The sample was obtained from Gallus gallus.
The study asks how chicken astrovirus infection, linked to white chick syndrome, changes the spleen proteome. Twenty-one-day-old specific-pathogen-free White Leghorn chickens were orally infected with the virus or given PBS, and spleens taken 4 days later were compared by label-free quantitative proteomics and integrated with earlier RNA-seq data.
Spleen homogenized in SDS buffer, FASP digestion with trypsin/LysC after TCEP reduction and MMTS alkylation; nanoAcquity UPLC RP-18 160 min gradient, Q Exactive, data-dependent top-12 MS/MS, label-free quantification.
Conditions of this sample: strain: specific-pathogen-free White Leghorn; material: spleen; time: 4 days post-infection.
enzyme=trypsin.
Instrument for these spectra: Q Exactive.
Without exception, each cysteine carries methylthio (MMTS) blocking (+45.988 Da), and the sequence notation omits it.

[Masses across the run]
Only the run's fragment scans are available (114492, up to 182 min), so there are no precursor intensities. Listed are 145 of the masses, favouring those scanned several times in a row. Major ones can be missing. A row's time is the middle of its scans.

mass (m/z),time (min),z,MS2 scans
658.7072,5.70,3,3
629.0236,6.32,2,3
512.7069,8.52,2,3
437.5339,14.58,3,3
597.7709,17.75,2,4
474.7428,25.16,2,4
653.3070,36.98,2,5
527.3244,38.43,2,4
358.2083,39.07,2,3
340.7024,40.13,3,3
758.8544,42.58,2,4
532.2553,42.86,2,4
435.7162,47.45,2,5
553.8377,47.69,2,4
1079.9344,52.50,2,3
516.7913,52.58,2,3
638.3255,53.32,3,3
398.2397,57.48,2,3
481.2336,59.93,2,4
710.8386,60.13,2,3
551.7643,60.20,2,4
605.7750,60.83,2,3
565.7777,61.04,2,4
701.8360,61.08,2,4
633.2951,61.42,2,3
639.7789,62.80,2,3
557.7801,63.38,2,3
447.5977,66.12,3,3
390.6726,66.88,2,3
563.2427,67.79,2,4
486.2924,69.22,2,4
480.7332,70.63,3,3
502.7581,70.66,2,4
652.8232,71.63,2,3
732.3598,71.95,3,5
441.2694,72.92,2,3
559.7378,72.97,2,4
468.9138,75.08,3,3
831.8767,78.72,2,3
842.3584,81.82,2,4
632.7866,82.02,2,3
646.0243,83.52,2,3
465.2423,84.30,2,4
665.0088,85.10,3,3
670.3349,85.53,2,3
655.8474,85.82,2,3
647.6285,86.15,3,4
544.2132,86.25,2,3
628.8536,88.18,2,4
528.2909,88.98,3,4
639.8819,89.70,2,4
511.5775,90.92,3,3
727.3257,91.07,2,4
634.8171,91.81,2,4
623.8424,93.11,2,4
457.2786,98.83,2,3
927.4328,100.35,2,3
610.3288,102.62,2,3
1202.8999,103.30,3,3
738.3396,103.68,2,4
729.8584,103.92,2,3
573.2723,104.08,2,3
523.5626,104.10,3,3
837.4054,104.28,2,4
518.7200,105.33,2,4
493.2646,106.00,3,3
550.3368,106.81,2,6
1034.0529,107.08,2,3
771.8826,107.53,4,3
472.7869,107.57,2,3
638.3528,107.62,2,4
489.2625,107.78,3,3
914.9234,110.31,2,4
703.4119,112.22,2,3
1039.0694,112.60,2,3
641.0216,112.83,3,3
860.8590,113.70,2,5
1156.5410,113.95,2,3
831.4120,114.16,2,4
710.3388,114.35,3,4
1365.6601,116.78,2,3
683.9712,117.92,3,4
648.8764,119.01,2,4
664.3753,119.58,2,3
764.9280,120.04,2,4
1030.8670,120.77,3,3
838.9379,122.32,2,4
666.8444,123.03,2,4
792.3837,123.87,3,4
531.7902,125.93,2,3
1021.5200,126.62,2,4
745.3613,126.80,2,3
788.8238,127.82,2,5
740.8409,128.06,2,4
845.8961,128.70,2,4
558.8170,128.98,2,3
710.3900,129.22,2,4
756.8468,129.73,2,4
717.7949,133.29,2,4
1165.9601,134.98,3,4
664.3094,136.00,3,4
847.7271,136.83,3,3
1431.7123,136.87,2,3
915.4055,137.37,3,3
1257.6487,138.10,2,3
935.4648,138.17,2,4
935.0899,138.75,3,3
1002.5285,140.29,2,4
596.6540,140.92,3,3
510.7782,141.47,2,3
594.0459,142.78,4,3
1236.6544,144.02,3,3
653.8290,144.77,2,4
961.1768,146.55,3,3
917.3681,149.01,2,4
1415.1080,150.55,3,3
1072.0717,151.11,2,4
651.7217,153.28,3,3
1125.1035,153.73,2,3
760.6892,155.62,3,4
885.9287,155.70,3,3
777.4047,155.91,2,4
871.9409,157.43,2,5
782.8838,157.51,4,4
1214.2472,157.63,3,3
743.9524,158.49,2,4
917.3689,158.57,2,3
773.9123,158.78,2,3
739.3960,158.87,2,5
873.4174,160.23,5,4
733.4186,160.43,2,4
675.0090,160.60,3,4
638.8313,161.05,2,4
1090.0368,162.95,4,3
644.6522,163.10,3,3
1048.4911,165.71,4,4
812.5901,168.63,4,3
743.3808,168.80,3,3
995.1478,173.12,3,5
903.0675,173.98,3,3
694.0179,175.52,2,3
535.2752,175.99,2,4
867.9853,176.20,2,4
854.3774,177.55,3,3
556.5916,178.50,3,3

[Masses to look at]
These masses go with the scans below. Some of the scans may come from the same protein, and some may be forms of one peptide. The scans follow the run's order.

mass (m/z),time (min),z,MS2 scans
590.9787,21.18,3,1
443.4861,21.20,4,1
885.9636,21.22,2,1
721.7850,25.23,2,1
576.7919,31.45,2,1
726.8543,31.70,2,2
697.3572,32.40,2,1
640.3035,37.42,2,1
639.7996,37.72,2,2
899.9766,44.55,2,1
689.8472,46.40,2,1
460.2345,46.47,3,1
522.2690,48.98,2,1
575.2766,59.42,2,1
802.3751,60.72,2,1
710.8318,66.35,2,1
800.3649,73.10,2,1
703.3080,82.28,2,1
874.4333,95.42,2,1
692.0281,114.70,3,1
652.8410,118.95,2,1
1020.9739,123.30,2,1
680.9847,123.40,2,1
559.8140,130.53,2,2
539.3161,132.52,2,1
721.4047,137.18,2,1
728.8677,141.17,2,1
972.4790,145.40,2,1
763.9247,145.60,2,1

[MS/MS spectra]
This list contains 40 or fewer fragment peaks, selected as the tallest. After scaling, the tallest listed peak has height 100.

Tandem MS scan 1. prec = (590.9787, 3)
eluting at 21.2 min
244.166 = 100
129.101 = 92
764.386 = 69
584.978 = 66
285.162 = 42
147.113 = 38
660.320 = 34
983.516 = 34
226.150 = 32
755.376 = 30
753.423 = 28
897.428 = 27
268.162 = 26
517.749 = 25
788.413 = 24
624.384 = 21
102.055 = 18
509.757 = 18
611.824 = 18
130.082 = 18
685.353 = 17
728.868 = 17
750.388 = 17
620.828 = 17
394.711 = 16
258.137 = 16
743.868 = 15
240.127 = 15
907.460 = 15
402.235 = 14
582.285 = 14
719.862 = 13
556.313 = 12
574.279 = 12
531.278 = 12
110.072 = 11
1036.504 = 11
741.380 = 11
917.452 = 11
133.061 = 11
Fragment ions:
244.17 → y2+
129.10 → y1-H2O+
764.39 → b13++
584.98 → precursor-H2O+++
147.11 → y1+
660.32 → y6+
983.52 → b8+
755.38 → b13-H2O++
753.42 → b6+
788.41 → y7+
624.38 → b5+
102.06 → imm. E
509.76 → y9++
611.82 → b10-H2O++
685.35 → b11++
728.87 → b12++
620.83 → b10++
394.71 → y7++
743.87 → y13++
402.24 → y4+
719.86 → b12-H2O++
556.31 → b9++
574.28 → y10++
531.28 → y5+
917.45 → y8+
Peptide: KRPLEETEKEESAPK (very high, 99%)
Source protein: Sjogren syndrome antigen B (SSB, A0A8V0ZTE2)

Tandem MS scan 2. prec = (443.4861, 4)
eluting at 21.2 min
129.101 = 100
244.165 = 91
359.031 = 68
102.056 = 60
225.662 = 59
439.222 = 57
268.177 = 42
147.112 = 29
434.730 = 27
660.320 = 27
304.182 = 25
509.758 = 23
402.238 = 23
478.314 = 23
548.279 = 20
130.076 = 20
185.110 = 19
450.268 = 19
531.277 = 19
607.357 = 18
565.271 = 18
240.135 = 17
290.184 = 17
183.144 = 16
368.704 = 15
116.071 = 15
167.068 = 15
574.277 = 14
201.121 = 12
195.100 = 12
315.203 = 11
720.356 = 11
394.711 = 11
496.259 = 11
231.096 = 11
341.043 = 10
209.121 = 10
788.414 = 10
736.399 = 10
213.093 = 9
The same neutral mass as scan 1, at another charge and at about the same time. Recurring here: scan 1's y2+, y4+, y5+, y6+, y7+, y7++, y9++ and y10++.
Fragment ions:
129.10 → y1-H2O+
244.17 → y2+
102.06 → imm. E
268.18 → b2-NH3+
147.11 → y1+
660.32 → y6+
304.18 → b5-NH3++
509.76 → y9++
402.24 → y4+
478.31 → b4-NH3+
548.28 → y14+++
531.28 → y5+
607.36 → b5-NH3+
565.27 → y10-H2O++
368.70 → b6-NH3++
574.28 → y10++
315.20 → y3+
720.36 → b12-NH3++
394.71 → y7++
231.10 → internal ET
788.41 → y7+
736.40 → b6-NH3+
Peptide: KRPLEETEKEESAPK (very high, 99%)
Source protein: Sjogren syndrome antigen B (SSB, A0A8V0ZTE2)

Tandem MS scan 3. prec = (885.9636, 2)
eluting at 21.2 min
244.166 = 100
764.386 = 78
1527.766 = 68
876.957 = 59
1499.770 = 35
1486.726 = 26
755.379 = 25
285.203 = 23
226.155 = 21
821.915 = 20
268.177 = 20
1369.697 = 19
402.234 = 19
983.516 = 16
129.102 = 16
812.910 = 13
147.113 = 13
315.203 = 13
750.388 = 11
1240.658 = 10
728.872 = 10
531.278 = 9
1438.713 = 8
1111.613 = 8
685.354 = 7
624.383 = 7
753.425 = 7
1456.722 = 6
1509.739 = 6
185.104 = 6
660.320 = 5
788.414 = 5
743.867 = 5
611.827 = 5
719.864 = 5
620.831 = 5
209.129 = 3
The same neutral mass as scan 1, at another charge and at about the same time. Recurring here: scan 1's b13++, y1+, y2+, y4+, y5+, y6+, y7+ and y13++.
Fragment ions:
244.17 → y2+
764.39 → b13++
1527.77 → b13+
876.96 → precursor-H2O++
1499.77 → a13+
1486.73 → y13+
755.38 → b13-H2O++
285.20 → b2+
226.16 → y2-H2O+
821.92 → y14++
268.18 → b2-NH3+
1369.70 → b11+
402.23 → y4+
983.52 → b8+
129.10 → y1-H2O+
812.91 → b14++
147.11 → y1+
315.20 → y3+
1240.66 → b10+
728.87 → b12++
531.28 → y5+
1438.71 → b12-H2O+
1111.61 → b9+
685.35 → b11++
624.38 → b5+
753.43 → b6+
1456.72 → b12+
660.32 → y6+
788.41 → y7+
743.87 → y13++
611.83 → b10-H2O++
719.86 → b12-H2O++
620.83 → b10++
Peptide: KRPLEETEKEESAPK (very high, 99%)
Source protein: Sjogren syndrome antigen B (SSB, A0A8V0ZTE2)

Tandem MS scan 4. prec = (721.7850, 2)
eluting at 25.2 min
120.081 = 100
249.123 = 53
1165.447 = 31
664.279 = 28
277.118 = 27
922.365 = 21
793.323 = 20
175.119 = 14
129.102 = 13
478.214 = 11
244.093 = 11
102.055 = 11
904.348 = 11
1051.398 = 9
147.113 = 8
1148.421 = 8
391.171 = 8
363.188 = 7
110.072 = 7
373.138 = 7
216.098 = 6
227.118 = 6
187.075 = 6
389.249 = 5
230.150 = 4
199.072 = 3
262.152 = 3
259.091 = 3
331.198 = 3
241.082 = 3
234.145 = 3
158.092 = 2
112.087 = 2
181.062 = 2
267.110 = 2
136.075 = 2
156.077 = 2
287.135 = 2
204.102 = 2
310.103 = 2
Fragment ions:
120.08 → imm. F
249.12 → a2+
1165.45 → y10+
664.28 → y6+
277.12 → b2+
922.37 → y8+
793.32 → y7+
129.10 → y1-H2O+
478.21 → y4+
244.09 → internal EN
102.06 → imm. E
904.35 → y8-H2O+
1051.40 → y9+
147.11 → y1+
1148.42 → y10-NH3+
363.19 → y3+
373.14 → internal ENE
216.10 → internal EN-CO
230.15 → y2-H2O+
259.09 → internal EE
241.08 → internal EE-H2O
Peptide: FENEEEGEDDTK via the M+1 peak (very high, 99%)
Source protein: Sjogren syndrome antigen B (SSB, A0A8V0ZTE2)

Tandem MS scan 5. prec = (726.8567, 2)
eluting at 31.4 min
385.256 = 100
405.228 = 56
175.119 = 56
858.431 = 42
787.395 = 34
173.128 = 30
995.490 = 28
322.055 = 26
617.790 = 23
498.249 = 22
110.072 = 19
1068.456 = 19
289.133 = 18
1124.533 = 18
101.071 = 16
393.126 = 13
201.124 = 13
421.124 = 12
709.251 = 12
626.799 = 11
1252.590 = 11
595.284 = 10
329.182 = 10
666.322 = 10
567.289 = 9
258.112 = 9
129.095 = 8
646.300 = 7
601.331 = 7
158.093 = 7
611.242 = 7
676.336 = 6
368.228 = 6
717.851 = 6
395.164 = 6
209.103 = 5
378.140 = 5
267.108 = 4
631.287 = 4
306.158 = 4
Fragment ions:
385.26 → y3+
175.12 → y1+
858.43 → y8+
787.40 → y7+
173.13 → a2+
995.49 → y9+
617.79 → y11-H2O++
498.25 → y9++
110.07 → imm. H
1068.46 → b10+
1124.53 → y10+
101.07 → imm. Q
201.12 → b2+
626.80 → y11++
1252.59 → y11+
595.28 → b5+
329.18 → b3+
666.32 → b6+
567.29 → a5+
601.33 → y5+
158.09 → y1-NH3+
676.34 → y12++
368.23 → y3-NH3+
717.85 → precursor-H2O++
209.10 → internal HA
267.11 → internal EH
631.29 → b12-NH3++
Peptide: TVQEHAGETDPIR (very high, 99%)
Source protein: Hydroxyacylglutathione hydrolase, mitochondrial (HAGH, Q5ZI23)

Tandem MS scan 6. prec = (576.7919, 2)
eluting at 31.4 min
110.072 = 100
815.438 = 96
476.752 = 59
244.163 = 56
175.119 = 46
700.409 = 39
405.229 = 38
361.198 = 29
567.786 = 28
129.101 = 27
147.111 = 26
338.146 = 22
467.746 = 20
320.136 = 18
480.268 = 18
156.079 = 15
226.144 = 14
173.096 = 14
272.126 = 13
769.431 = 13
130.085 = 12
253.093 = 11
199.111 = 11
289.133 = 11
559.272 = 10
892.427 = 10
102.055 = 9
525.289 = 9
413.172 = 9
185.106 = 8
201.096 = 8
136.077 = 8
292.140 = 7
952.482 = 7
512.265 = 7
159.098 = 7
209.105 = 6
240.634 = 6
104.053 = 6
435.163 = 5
Fragment ions:
110.07 → imm. H
815.44 → y7+
476.75 → y8++
175.12 → y1+
700.41 → y6+
567.79 → precursor-H2O++
338.15 → b3+
320.14 → b3-H2O+
253.09 → internal HN[Deamidated]
102.06 → a1+
512.27 → y9++
209.11 → internal AH
435.16 → b4-H2O+
Peptide: EAHN[Deamidated]GNLQLR (very high, 99%)
Source protein: Sjogren syndrome antigen B (SSB, A0A8V0ZTE2)

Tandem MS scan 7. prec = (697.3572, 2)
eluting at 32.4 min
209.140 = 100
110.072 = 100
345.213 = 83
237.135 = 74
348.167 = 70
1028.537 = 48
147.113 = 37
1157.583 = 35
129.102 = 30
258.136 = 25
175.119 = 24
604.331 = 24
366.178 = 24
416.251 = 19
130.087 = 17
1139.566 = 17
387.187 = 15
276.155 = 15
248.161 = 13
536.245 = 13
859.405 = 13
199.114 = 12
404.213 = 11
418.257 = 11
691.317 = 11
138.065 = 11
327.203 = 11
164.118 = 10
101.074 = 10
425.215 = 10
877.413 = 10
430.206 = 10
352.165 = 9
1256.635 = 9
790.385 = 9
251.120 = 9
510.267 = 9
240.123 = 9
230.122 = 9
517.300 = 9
Fragment ions:
209.14 → a2+
110.07 → imm. H
237.14 → b2+
348.17 → b3-H2O+
1028.54 → y9+
147.11 → y1+
1157.58 → y10+
129.10 → y1-H2O+
604.33 → y5+
366.18 → b3+
130.09 → y1-NH3+
1139.57 → y10-H2O+
387.19 → y3-NH3+
276.16 → y2+
859.41 → b8-H2O+
404.21 → y3+
691.32 → b6+
425.22 → internal PNNV
877.41 → b8+
430.21 → b8-H2O++
790.39 → b7+
517.30 → y4+
Peptide: HVEPNNVSIQEK (very high, 99%)
Source protein: Hydroxyacylglutathione hydrolase, mitochondrial (HAGH, Q5ZI23)

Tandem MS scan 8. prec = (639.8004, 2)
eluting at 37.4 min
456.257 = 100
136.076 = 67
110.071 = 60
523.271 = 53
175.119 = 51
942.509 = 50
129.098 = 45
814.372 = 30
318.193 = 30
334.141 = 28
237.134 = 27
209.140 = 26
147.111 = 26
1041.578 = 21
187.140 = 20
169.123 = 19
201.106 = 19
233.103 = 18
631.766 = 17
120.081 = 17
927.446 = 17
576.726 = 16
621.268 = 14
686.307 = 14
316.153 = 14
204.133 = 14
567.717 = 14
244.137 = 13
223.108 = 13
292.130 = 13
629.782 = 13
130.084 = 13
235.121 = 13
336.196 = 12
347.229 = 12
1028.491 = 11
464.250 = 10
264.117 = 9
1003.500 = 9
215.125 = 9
Fragment ions:
456.26 → y4+
136.08 → imm. Y
175.12 → y1+
814.37 → y7+
334.14 → b3-H2O+
927.45 → y8+
686.31 → y6+
223.11 → a2+
1028.49 → y9+
Peptide: YSTLQDDPSPR (very high, 99%)
Source protein: GTPase-activating protein and VPS9 domain-containing protein 1 (GAPVD1, A0A3Q2TVQ8)

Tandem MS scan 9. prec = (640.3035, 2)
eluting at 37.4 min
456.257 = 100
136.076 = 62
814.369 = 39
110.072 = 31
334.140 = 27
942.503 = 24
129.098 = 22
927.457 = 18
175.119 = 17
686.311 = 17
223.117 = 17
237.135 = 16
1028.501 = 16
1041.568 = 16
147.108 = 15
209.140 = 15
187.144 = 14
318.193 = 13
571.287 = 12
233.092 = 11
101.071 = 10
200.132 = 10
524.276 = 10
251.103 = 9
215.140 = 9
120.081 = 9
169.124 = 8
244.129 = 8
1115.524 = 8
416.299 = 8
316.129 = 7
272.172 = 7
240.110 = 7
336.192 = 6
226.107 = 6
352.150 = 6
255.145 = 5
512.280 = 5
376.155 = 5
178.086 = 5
Fragment ions:
456.26 → y4+
136.08 → imm. Y
814.37 → y7+
334.14 → b3-H2O+
927.46 → y8+
175.12 → y1+
686.31 → y6+
1028.50 → y9+
187.14 → internal TL-CO
571.29 → y5+
233.09 → b2-H2O+
101.07 → imm. Q
251.10 → b2+
215.14 → internal TL
1115.52 → y10+
272.17 → y2+
352.15 → b3+
255.15 → y2-NH3+
Peptide: YSTLQDDPSPR via the M+1 peak (very high, 99%)
Source protein: GTPase-activating protein and VPS9 domain-containing protein 1 (GAPVD1, A0A3Q2TVQ8)

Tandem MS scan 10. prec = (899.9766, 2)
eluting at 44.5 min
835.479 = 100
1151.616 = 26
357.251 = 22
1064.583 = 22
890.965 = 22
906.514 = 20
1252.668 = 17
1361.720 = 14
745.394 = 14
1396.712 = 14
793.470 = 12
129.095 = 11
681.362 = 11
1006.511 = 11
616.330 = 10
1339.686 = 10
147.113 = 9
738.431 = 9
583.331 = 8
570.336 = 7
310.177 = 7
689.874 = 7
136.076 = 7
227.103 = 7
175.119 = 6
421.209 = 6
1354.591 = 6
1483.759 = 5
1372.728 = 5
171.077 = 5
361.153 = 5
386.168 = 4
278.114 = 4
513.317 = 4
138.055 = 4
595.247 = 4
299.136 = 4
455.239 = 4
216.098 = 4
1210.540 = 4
Fragment ions:
890.97 → precursor-H2O++
1361.72 → b12+
745.39 → b13++
793.47 → b7+
681.36 → b12++
147.11 → y1+
583.33 → b5+
310.18 → y2+
136.08 → imm. Y
421.21 → y3-NH3+
299.14 → internal SPN
455.24 → b4+
Peptide: RSPNKPLPELNDQYK (high, 90%)
Source protein: Sjogren syndrome antigen B (SSB, A0A8V0ZTE2)

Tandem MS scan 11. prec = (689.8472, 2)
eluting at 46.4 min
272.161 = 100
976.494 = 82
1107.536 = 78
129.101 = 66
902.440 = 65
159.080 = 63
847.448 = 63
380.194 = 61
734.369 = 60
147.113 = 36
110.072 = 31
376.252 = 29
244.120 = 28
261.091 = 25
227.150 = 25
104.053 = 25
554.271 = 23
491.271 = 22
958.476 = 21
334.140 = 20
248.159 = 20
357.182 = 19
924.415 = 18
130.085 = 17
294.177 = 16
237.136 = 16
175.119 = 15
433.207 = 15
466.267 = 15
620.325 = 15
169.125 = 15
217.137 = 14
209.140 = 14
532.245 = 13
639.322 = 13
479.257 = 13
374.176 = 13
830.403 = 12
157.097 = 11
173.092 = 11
Fragment ions:
272.16 → b3+
976.49 → y8+
1107.54 → y9+
129.10 → y1-H2O+
847.45 → y7+
734.37 → y6+
147.11 → y1+
376.25 → y3+
261.09 → internal ME
104.05 → imm. M
554.27 → y9++
958.48 → y8-H2O+
248.16 → y2+
130.09 → y1-NH3+
620.33 → y5+
532.25 → b5+
639.32 → y11++
374.18 → internal LME
Peptide: TGLMEINEDKTK (very high, 99%)
Source protein: Sjogren syndrome antigen B (SSB, A0A8V0ZTE2)

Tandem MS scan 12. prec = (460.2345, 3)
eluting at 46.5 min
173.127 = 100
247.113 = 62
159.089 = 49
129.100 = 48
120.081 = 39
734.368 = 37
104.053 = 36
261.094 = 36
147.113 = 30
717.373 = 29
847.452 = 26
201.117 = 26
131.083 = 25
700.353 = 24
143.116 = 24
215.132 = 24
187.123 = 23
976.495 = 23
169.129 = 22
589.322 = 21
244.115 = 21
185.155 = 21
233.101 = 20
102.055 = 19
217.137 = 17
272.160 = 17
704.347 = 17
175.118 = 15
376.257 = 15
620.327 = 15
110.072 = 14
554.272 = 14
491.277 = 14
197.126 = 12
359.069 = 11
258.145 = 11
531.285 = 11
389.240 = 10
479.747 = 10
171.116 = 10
Same neutral mass as scan 11, in a different charge state and at about the same time. The peaks in common include that scan's b3+, y1+, y3+, y5+, y6+, y7+, y8+ and y9++.
Fragment ions:
734.37 → y6+
104.05 → imm. M
147.11 → y1+
847.45 → y7+
131.08 → a2+
976.50 → y8+
102.06 → imm. E
272.16 → b3+
376.26 → y3+
620.33 → y5+
554.27 → y9++
479.75 → y8-H2O++
Peptide: TGLMEINEDKTK (very high, 99%)
Source protein: Sjogren syndrome antigen B (SSB, A0A8V0ZTE2)

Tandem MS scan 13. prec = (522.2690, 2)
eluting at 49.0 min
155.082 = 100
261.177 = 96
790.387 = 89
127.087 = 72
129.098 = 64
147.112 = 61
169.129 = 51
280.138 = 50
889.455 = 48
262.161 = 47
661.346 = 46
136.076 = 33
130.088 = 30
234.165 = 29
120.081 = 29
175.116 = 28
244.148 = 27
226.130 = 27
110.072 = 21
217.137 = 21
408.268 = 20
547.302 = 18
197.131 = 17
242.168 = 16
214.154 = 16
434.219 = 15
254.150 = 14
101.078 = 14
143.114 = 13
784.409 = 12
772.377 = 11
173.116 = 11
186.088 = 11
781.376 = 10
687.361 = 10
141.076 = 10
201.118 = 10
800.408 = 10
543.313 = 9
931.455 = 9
Fragment ions:
155.08 → b2+
790.39 → y6+
127.09 → a2+
889.46 → y7+
661.35 → y5+
175.12 → y1+
547.30 → y4+
434.22 → y3+
254.15 → b3+
772.38 → y6-H2O+
Peptide: GPVENIQMR (very high, 99%)
Source protein: Sjogren syndrome antigen B (SSB, A0A8V0ZTE2)

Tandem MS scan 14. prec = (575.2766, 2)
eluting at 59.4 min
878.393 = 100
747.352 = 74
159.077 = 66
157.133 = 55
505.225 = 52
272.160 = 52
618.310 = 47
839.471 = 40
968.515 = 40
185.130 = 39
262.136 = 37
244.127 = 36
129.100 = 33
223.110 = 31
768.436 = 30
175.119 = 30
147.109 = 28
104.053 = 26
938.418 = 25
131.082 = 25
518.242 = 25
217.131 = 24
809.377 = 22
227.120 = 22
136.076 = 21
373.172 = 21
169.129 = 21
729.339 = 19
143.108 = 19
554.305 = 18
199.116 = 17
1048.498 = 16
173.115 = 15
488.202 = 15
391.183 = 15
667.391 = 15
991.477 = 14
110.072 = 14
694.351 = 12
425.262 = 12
Compared with scan 11, the neutral mass is about 229.14 Da lighter. Shared peaks include scan 11's b3+. Moved by the same mass: scan 11's y5+ to 391.18 (y3+ here), y6+ to 505.23 (y4+ here), y7+ to 618.31 (y5+ here), y8+ to 747.35 (y6+ here), y9+ to 878.39 (y7+ here).
Fragment ions:
878.39 → y7+
747.35 → y6+
159.08 → b2+
505.23 → y4+
272.16 → b3+
618.31 → y5+
244.13 → y2-H2O+
104.05 → imm. M
131.08 → a2+
373.17 → y3-H2O+
729.34 → y6-H2O+
1048.50 → y9+
488.20 → y4-NH3+
391.18 → y3+
991.48 → y8+
Peptide: TGLMEINEDK (very high, 99%)
Source protein: Sjogren syndrome antigen B (SSB, A0A8V0ZTE2)

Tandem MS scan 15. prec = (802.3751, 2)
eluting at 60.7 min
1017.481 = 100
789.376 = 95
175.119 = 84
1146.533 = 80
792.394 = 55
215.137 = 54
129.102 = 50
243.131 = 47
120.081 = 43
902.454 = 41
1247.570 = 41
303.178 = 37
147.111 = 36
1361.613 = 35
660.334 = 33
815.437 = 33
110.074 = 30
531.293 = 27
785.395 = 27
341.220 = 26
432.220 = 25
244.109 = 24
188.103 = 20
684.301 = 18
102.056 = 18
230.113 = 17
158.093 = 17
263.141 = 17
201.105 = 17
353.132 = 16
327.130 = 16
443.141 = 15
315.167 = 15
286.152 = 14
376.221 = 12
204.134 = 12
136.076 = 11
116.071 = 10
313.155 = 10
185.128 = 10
Fragment ions:
1017.48 → y8+
789.38 → y6+
175.12 → y1+
1146.53 → y9+
215.14 → a2+
243.13 → b2+
902.45 → y7+
1247.57 → y10+
303.18 → y2+
1361.61 → y11+
660.33 → y5+
531.29 → y4+
432.22 → y3+
102.06 → imm. E
158.09 → y1-NH3+
286.15 → y2-NH3+
Peptide: LENTEDIEEVEQR (very high, 99%)
Source protein: Lysosomal cobalamin transport escort protein LMBD1 (LMBRD1, Q5ZI05)

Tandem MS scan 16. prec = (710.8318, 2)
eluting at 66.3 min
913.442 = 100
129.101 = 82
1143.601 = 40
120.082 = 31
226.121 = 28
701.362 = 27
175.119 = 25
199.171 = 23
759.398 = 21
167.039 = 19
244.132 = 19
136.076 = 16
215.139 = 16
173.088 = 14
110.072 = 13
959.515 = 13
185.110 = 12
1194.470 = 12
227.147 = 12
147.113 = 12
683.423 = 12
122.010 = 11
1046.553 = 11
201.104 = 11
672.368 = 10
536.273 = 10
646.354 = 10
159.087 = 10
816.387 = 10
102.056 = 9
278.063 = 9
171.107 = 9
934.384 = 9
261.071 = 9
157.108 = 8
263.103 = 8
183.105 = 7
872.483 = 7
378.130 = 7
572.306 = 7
Fragment ions:
1143.60 → y11+
175.12 → y1+
759.40 → y7+
959.52 → y9+
122.01 → a1+
1046.55 → y10+
672.37 → y6+
102.06 → imm. E
278.06 → b2+
157.11 → y1-H2O+
872.48 → y8+
572.31 → y11++
Peptide: CQPSSLSSPALER (very high, 99%)
Source protein: Actin filament-associated protein 1-like 2 (AFAP1L2, A0A8V0ZHZ4)

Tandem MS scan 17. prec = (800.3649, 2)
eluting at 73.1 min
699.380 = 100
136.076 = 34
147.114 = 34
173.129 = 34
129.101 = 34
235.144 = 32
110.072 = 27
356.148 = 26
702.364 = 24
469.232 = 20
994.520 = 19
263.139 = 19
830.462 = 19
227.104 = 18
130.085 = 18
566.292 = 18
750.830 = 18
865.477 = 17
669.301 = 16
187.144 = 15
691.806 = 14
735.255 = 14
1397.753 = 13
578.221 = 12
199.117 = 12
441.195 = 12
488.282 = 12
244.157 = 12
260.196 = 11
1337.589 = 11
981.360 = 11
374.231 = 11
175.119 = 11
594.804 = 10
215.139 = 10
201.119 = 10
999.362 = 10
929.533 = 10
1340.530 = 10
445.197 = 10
Fragment ions:
136.08 → imm. Y
147.11 → y1+
129.10 → y1-H2O+
235.14 → a2+
110.07 → imm. H
994.52 → y8+
263.14 → b2+
130.09 → y1-NH3+
566.29 → y9++
750.83 → y12++
865.48 → y7+
669.30 → y11++
187.14 → internal TI-CO
735.26 → b6+
488.28 → y4+
260.20 → y2+
1337.59 → y11+
981.36 → b8-H2O+
594.80 → y10++
215.14 → internal TI
999.36 → b8+
1340.53 → b11+
Peptide: VYCGHEYTINNLK (very high, 99%)
Source protein: Hydroxyacylglutathione hydrolase, mitochondrial (HAGH, Q5ZI23)

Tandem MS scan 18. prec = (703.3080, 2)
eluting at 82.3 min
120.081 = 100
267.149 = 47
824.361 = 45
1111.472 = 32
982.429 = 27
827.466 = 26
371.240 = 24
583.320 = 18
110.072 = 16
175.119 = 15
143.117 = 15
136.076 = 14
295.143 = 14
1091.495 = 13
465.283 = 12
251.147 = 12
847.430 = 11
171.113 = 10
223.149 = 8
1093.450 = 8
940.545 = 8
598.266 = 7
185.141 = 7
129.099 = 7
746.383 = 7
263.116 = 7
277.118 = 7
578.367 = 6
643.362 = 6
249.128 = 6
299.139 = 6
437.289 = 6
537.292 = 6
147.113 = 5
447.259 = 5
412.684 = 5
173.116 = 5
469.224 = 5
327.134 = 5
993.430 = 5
Fragment ions:
120.08 → imm. F
267.15 → a2+
824.36 → y6+
1111.47 → y9+
982.43 → y8+
175.12 → y1+
136.08 → imm. Y
295.14 → b2+
598.27 → y4+
277.12 → internal FE
412.68 → y6++
469.22 → y3+
Peptide: FFEGTPEEMYR (very high, 99%)
Source protein: Hydroxyacylglutathione hydrolase, mitochondrial (HAGH, Q5ZI23)

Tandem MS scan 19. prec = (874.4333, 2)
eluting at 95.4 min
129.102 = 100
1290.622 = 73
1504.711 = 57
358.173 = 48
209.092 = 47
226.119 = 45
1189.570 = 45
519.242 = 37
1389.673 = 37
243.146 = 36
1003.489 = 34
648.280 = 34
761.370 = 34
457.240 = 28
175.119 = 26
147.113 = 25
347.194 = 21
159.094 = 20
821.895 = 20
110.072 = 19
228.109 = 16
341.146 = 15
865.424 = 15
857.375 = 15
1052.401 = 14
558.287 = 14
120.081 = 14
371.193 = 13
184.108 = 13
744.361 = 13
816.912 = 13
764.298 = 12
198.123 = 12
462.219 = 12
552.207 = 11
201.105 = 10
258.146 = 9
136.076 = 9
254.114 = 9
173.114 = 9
Fragment ions:
129.10 → y1-H2O+
1290.62 → y11+
1504.71 → y13+
358.17 → b3+
226.12 → b2-NH3+
1189.57 → y10+
519.24 → y5+
1389.67 → y12+
243.15 → b2+
1003.49 → y9+
648.28 → y6+
761.37 → y7+
457.24 → b4+
147.11 → y1+
347.19 → y3+
159.09 → imm. W
341.15 → b3-NH3+
865.42 → precursor-NH3++
558.29 → b5+
744.36 → b6+
816.91 → y14++
462.22 → y4+
258.15 → y2-H2O+
Peptide: NKDVTWELLEGDAEK via the M+1 peak (very high, 99%)
Source protein: Sjogren syndrome antigen B (SSB, A0A8V0ZTE2)

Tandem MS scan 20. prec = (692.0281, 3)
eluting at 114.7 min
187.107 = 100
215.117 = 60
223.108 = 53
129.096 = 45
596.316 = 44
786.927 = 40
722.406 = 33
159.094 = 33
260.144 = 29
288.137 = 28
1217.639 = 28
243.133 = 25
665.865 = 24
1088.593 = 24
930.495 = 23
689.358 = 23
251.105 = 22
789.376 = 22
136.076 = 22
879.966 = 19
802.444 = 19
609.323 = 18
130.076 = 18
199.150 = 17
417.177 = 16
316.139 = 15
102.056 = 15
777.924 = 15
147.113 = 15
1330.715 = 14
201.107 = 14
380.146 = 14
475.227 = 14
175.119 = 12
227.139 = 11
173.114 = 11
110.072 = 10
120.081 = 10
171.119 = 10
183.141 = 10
Fragment ions:
187.11 → a2+
786.93 → y14++
722.41 → y13++
159.09 → imm. W
1217.64 → y11+
665.87 → y12++
1088.59 → y10+
930.50 → y16++
879.97 → y15++
609.32 → y11++
417.18 → internal TWE
102.06 → imm. E
777.92 → y14-H2O++
147.11 → y1+
1330.72 → y12+
Peptide: DVTWELLEGDAEKEALKK (high, 90%)
Source protein: Sjogren syndrome antigen B (SSB, A0A8V0ZTE2)

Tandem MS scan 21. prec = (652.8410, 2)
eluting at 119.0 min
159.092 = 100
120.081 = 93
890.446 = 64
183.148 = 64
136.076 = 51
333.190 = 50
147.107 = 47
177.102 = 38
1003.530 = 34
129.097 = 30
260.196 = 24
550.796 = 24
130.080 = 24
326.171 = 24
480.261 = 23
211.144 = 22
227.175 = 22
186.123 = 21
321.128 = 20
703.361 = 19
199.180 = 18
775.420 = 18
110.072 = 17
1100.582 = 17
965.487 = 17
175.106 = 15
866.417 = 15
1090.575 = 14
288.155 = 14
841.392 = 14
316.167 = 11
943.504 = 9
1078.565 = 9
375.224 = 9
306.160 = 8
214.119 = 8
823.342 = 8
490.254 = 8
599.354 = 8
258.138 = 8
Fragment ions:
120.08 → imm. F
890.45 → y8+
177.10 → a2+
1003.53 → y9+
260.20 → y2+
550.80 → y10++
326.17 → internal PLD
775.42 → y7+
1100.58 → y10+
375.22 → y3+
490.25 → y4+
Peptide: GFPLDATLDDIK (very high, 99%)
Source protein: Sjogren syndrome antigen B (SSB, A0A8V0ZTE2)

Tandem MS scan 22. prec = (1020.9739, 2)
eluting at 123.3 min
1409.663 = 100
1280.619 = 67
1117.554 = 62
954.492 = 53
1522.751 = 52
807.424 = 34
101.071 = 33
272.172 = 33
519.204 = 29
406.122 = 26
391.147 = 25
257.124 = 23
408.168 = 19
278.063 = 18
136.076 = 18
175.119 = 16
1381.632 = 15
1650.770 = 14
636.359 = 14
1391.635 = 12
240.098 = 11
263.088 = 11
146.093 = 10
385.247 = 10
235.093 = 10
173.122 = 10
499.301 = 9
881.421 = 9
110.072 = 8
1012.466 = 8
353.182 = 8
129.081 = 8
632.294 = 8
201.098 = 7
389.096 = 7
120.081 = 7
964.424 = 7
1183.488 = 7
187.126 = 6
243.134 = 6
Fragment ions:
1409.66 → y11+
1280.62 → y10+
1117.55 → y9+
954.49 → y8+
1522.75 → y12+
807.42 → y7+
101.07 → imm. Q
272.17 → y2+
519.20 → b4+
406.12 → internal CQQ
391.15 → b3+
257.12 → internal QQ
278.06 → internal CQ
136.08 → imm. Y
175.12 → y1+
636.36 → y5+
263.09 → b2+
235.09 → a2+
499.30 → y4+
881.42 → y14-NH3++
110.07 → imm. H
1012.47 → precursor-NH3++
632.29 → b5+
120.08 → imm. F
243.13 → internal IE
Peptide: ICQQIEYYFGNHNLPR (very high, 99%)
Source protein: Sjogren syndrome antigen B (SSB, A0A8V0ZTE2)

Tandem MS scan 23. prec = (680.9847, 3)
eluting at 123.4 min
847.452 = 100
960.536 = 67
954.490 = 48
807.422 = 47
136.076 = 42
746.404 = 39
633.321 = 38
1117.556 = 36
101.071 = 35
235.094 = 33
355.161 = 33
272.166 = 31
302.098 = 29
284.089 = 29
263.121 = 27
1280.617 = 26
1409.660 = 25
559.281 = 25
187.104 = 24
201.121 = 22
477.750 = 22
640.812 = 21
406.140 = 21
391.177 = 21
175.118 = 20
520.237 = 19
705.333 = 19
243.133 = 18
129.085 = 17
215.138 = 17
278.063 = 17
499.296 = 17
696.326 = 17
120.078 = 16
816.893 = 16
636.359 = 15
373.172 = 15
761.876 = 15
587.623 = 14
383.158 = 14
Same neutral mass as scan 22, in a different charge state and at about the same time. Recurring here: scan 22's y1+, y4+, y5+, y7+, y8+, y9+, y10+ and y11+.
Fragment ions:
954.49 → y8+
807.42 → y7+
136.08 → imm. Y
1117.56 → y9+
101.07 → imm. Q
235.09 → a2+
1280.62 → y10+
1409.66 → y11+
559.28 → y9++
477.75 → y8++
640.81 → y10++
175.12 → y1+
705.33 → y11++
243.13 → internal IE
215.14 → internal IE-CO
278.06 → internal CQ
499.30 → y4+
696.33 → y11-H2O++
816.89 → y13-H2O++
636.36 → y5+
761.88 → y12++
Peptide: ICQQIEYYFGNHNLPR (very high, 99%)
Source protein: Sjogren syndrome antigen B (SSB, A0A8V0ZTE2)
Apparently also in the isolation window: EGDVLTLLESER [z=2] - b3+ 302.10, y4+ 520.24, y5+ 633.32, y6+ 746.40, y7+ 847.45, y8+ 960.54

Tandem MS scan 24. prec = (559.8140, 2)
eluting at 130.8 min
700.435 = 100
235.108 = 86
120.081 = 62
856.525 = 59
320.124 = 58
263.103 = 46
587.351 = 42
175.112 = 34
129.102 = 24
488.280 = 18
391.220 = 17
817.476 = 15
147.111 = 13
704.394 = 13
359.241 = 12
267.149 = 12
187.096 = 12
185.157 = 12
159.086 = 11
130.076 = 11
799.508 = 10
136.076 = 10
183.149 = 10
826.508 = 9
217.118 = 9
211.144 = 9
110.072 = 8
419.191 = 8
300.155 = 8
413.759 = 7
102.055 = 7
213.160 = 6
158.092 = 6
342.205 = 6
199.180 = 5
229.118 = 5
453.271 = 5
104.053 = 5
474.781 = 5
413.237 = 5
Fragment ions:
700.44 → y6+
235.11 → a2+
120.08 → imm. F
856.53 → y8+
320.12 → b3+
263.10 → b2+
587.35 → y5+
488.28 → y4+
359.24 → y3+
799.51 → y7+
419.19 → b4+
300.16 → internal VEA
102.06 → imm. E
213.16 → internal VI
158.09 → y1-NH3+
342.21 → y6-NH3++
229.12 → internal VE
413.24 → internal IVEA
Peptide: DFGVIVEALR (very high, 99%)
Source protein: Sjogren syndrome antigen B (SSB, A0A8V0ZTE2)

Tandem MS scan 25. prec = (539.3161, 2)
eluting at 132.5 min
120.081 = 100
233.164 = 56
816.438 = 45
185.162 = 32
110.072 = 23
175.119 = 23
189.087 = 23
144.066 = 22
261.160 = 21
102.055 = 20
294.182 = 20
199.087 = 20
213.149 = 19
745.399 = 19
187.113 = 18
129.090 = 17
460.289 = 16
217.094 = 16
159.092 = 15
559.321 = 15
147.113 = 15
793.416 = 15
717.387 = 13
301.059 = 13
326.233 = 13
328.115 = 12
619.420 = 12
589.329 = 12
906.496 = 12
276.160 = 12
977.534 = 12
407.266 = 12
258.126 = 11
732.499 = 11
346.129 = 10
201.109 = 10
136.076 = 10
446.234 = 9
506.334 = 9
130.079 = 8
Fragment ions:
120.08 → imm. F
189.09 → a2+
102.06 → imm. E
294.18 → y2+
147.11 → y1+
328.12 → b3-H2O+
619.42 → y5+
407.27 → y3+
732.50 → y6+
346.13 → b3+
506.33 → y4+
Peptide: DTELIVLFK (high, 90%)
Source protein: Sjogren syndrome antigen B (SSB, A0A8V0ZTE2)

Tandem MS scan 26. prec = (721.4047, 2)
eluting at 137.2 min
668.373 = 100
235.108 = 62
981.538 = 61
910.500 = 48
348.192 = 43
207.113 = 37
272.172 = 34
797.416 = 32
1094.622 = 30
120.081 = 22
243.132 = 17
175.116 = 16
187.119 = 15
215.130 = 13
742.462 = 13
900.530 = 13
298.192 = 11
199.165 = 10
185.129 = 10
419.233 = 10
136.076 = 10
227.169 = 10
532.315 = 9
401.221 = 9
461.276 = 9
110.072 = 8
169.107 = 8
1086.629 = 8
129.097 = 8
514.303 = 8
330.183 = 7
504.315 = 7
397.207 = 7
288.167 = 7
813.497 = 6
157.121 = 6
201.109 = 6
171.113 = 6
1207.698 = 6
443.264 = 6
Fragment ions: nothing assigned
Peptide: no reliable match

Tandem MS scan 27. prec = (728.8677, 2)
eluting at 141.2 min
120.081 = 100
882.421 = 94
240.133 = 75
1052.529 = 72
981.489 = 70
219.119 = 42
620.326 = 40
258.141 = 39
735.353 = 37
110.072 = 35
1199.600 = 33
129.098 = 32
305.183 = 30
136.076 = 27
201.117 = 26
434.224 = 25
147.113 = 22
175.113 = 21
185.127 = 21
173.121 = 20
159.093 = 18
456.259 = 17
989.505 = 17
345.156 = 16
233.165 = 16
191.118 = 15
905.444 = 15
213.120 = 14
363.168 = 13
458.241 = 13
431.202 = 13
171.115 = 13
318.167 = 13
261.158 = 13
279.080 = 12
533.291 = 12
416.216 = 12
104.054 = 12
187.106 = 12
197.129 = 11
Fragment ions:
120.08 → imm. F
882.42 → y8+
240.13 → b3-H2O+
1052.53 → y10+
981.49 → y9+
620.33 → y6+
735.35 → y7+
1199.60 → y11+
305.18 → y3+
434.22 → y4+
147.11 → y1+
233.17 → internal IF-CO
458.24 → b5-H2O+
261.16 → internal IF
533.29 → y5+
416.22 → y4-H2O+
Peptide: GSIFAVFDSVESAK (very high, 99%)
Source protein: Sjogren syndrome antigen B (SSB, A0A8V0ZTE2)

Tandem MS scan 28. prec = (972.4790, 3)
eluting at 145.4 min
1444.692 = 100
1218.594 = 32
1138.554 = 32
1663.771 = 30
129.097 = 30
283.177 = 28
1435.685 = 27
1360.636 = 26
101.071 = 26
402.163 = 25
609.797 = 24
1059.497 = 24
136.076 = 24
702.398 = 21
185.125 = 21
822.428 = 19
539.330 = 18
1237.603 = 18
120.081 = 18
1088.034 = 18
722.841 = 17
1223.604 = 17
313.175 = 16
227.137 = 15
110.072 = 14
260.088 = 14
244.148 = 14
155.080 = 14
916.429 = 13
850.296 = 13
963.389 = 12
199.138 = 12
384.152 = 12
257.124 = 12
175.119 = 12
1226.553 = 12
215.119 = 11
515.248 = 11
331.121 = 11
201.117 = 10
Fragment ions:
1444.69 → y12+
1218.59 → y10+
101.07 → imm. Q
609.80 → y10++
136.08 → imm. Y
822.43 → y6+
120.08 → imm. F
722.84 → y12++
110.07 → imm. H
175.12 → y1+
Peptide: LAQQPLSLAGCEVIPEPSPDHLYSFR via the M+2 peak (low, 40%); else LAQ[Deamidated]QPLSLAGCEVIPEPSPDHLYSFR via the M+1 peak (very low, 10%); else LAQQ[Deamidated]PLSLAGCEVIPEPSPDHLYSFR via the M+1 peak (very low, 10%)
Source protein: Actin filament-associated protein 1-like 2 (AFAP1L2, A0A8V0ZHZ4), if the peptide is right

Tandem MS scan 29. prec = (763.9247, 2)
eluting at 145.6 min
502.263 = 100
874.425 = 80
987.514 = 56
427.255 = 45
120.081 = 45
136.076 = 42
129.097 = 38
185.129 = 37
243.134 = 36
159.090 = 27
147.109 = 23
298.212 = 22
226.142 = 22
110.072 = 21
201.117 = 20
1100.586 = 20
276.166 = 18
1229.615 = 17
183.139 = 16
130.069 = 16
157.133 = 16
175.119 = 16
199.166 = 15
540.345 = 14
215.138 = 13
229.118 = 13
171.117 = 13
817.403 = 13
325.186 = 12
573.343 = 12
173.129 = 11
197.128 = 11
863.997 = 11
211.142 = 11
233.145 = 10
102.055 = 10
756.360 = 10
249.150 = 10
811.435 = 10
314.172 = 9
Fragment ions:
502.26 → y4+
874.43 → y8+
987.51 → y9+
427.26 → b4+
185.13 → b2+
243.13 → internal IE
298.21 → b3+
1100.59 → y10+
276.17 → y2+
157.13 → a2+
175.12 → y1+
540.35 → b5+
215.14 → internal IE-CO
229.12 → internal LD
817.40 → y7+
102.06 → imm. E
Peptide: ALIEILGSLDPETR (very high, 99%)
Source protein: Hydroxyacylglutathione hydrolase, mitochondrial (HAGH, Q5ZI23)

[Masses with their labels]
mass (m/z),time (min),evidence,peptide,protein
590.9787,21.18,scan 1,KRPLEETEKEESAPK,SSB
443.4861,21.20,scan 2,KRPLEETEKEESAPK,SSB
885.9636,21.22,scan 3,KRPLEETEKEESAPK,SSB
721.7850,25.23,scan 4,FENEEEGEDDTK via the M+1 peak,SSB
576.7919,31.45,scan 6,EAHN[Deamidated]GNLQLR,SSB
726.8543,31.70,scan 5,TVQEHAGETDPIR,HAGH
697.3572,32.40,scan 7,HVEPNNVSIQEK,HAGH
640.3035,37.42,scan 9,YSTLQDDPSPR via the M+1 peak,GAPVD1
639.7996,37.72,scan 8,YSTLQDDPSPR,GAPVD1
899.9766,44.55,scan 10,RSPNKPLPELNDQYK,SSB
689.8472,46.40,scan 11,TGLMEINEDKTK,SSB
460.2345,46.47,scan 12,TGLMEINEDKTK,SSB
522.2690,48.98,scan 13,GPVENIQMR,SSB
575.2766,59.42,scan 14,TGLMEINEDK,SSB
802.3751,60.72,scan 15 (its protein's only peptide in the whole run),LENTEDIEEVEQR,LMBRD1 (rests on one peptide)
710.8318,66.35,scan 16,CQPSSLSSPALER,AFAP1L2
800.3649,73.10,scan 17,VYCGHEYTINNLK,HAGH
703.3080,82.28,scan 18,FFEGTPEEMYR,HAGH
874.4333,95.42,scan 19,NKDVTWELLEGDAEK via the M+1 peak,SSB
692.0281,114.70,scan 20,DVTWELLEGDAEKEALKK,SSB
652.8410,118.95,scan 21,GFPLDATLDDIK,SSB
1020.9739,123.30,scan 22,ICQQIEYYFGNHNLPR,SSB
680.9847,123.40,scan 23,ICQQIEYYFGNHNLPR,SSB
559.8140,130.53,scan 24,DFGVIVEALR,SSB
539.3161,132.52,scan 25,DTELIVLFK,SSB
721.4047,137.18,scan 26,unassigned,-
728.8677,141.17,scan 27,GSIFAVFDSVESAK,SSB
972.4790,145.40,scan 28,LAQQPLSLAGCEVIPEPSPDHLYSFR via the M+2 peak (only a guess),"AFAP1L2, if the peptide is right"
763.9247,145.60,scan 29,ALIEILGSLDPETR,HAGH

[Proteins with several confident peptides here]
- Scans 1, 2, 3, 4, 6, 10, 11, 12, 13, 14, 19, 20, 21, 22, 23, 24, 25 and 27: 14 peptides of Sjogren syndrome antigen B (SSB, A0A8V0ZTE2). These scans cover residues 17-32, 64-73, 77-88, 91-105, 117-128, 135-143, 152-165, 177-185, 288-317, 360-371 and 379-393 of its 404 residues.
- Scans 5, 7, 17, 18 and 29: 5 peptides of Hydroxyacylglutathione hydrolase, mitochondrial (HAGH, Q5ZI23). These scans cover residues 194-231, 235-246 and 281-293 of its 310 residues.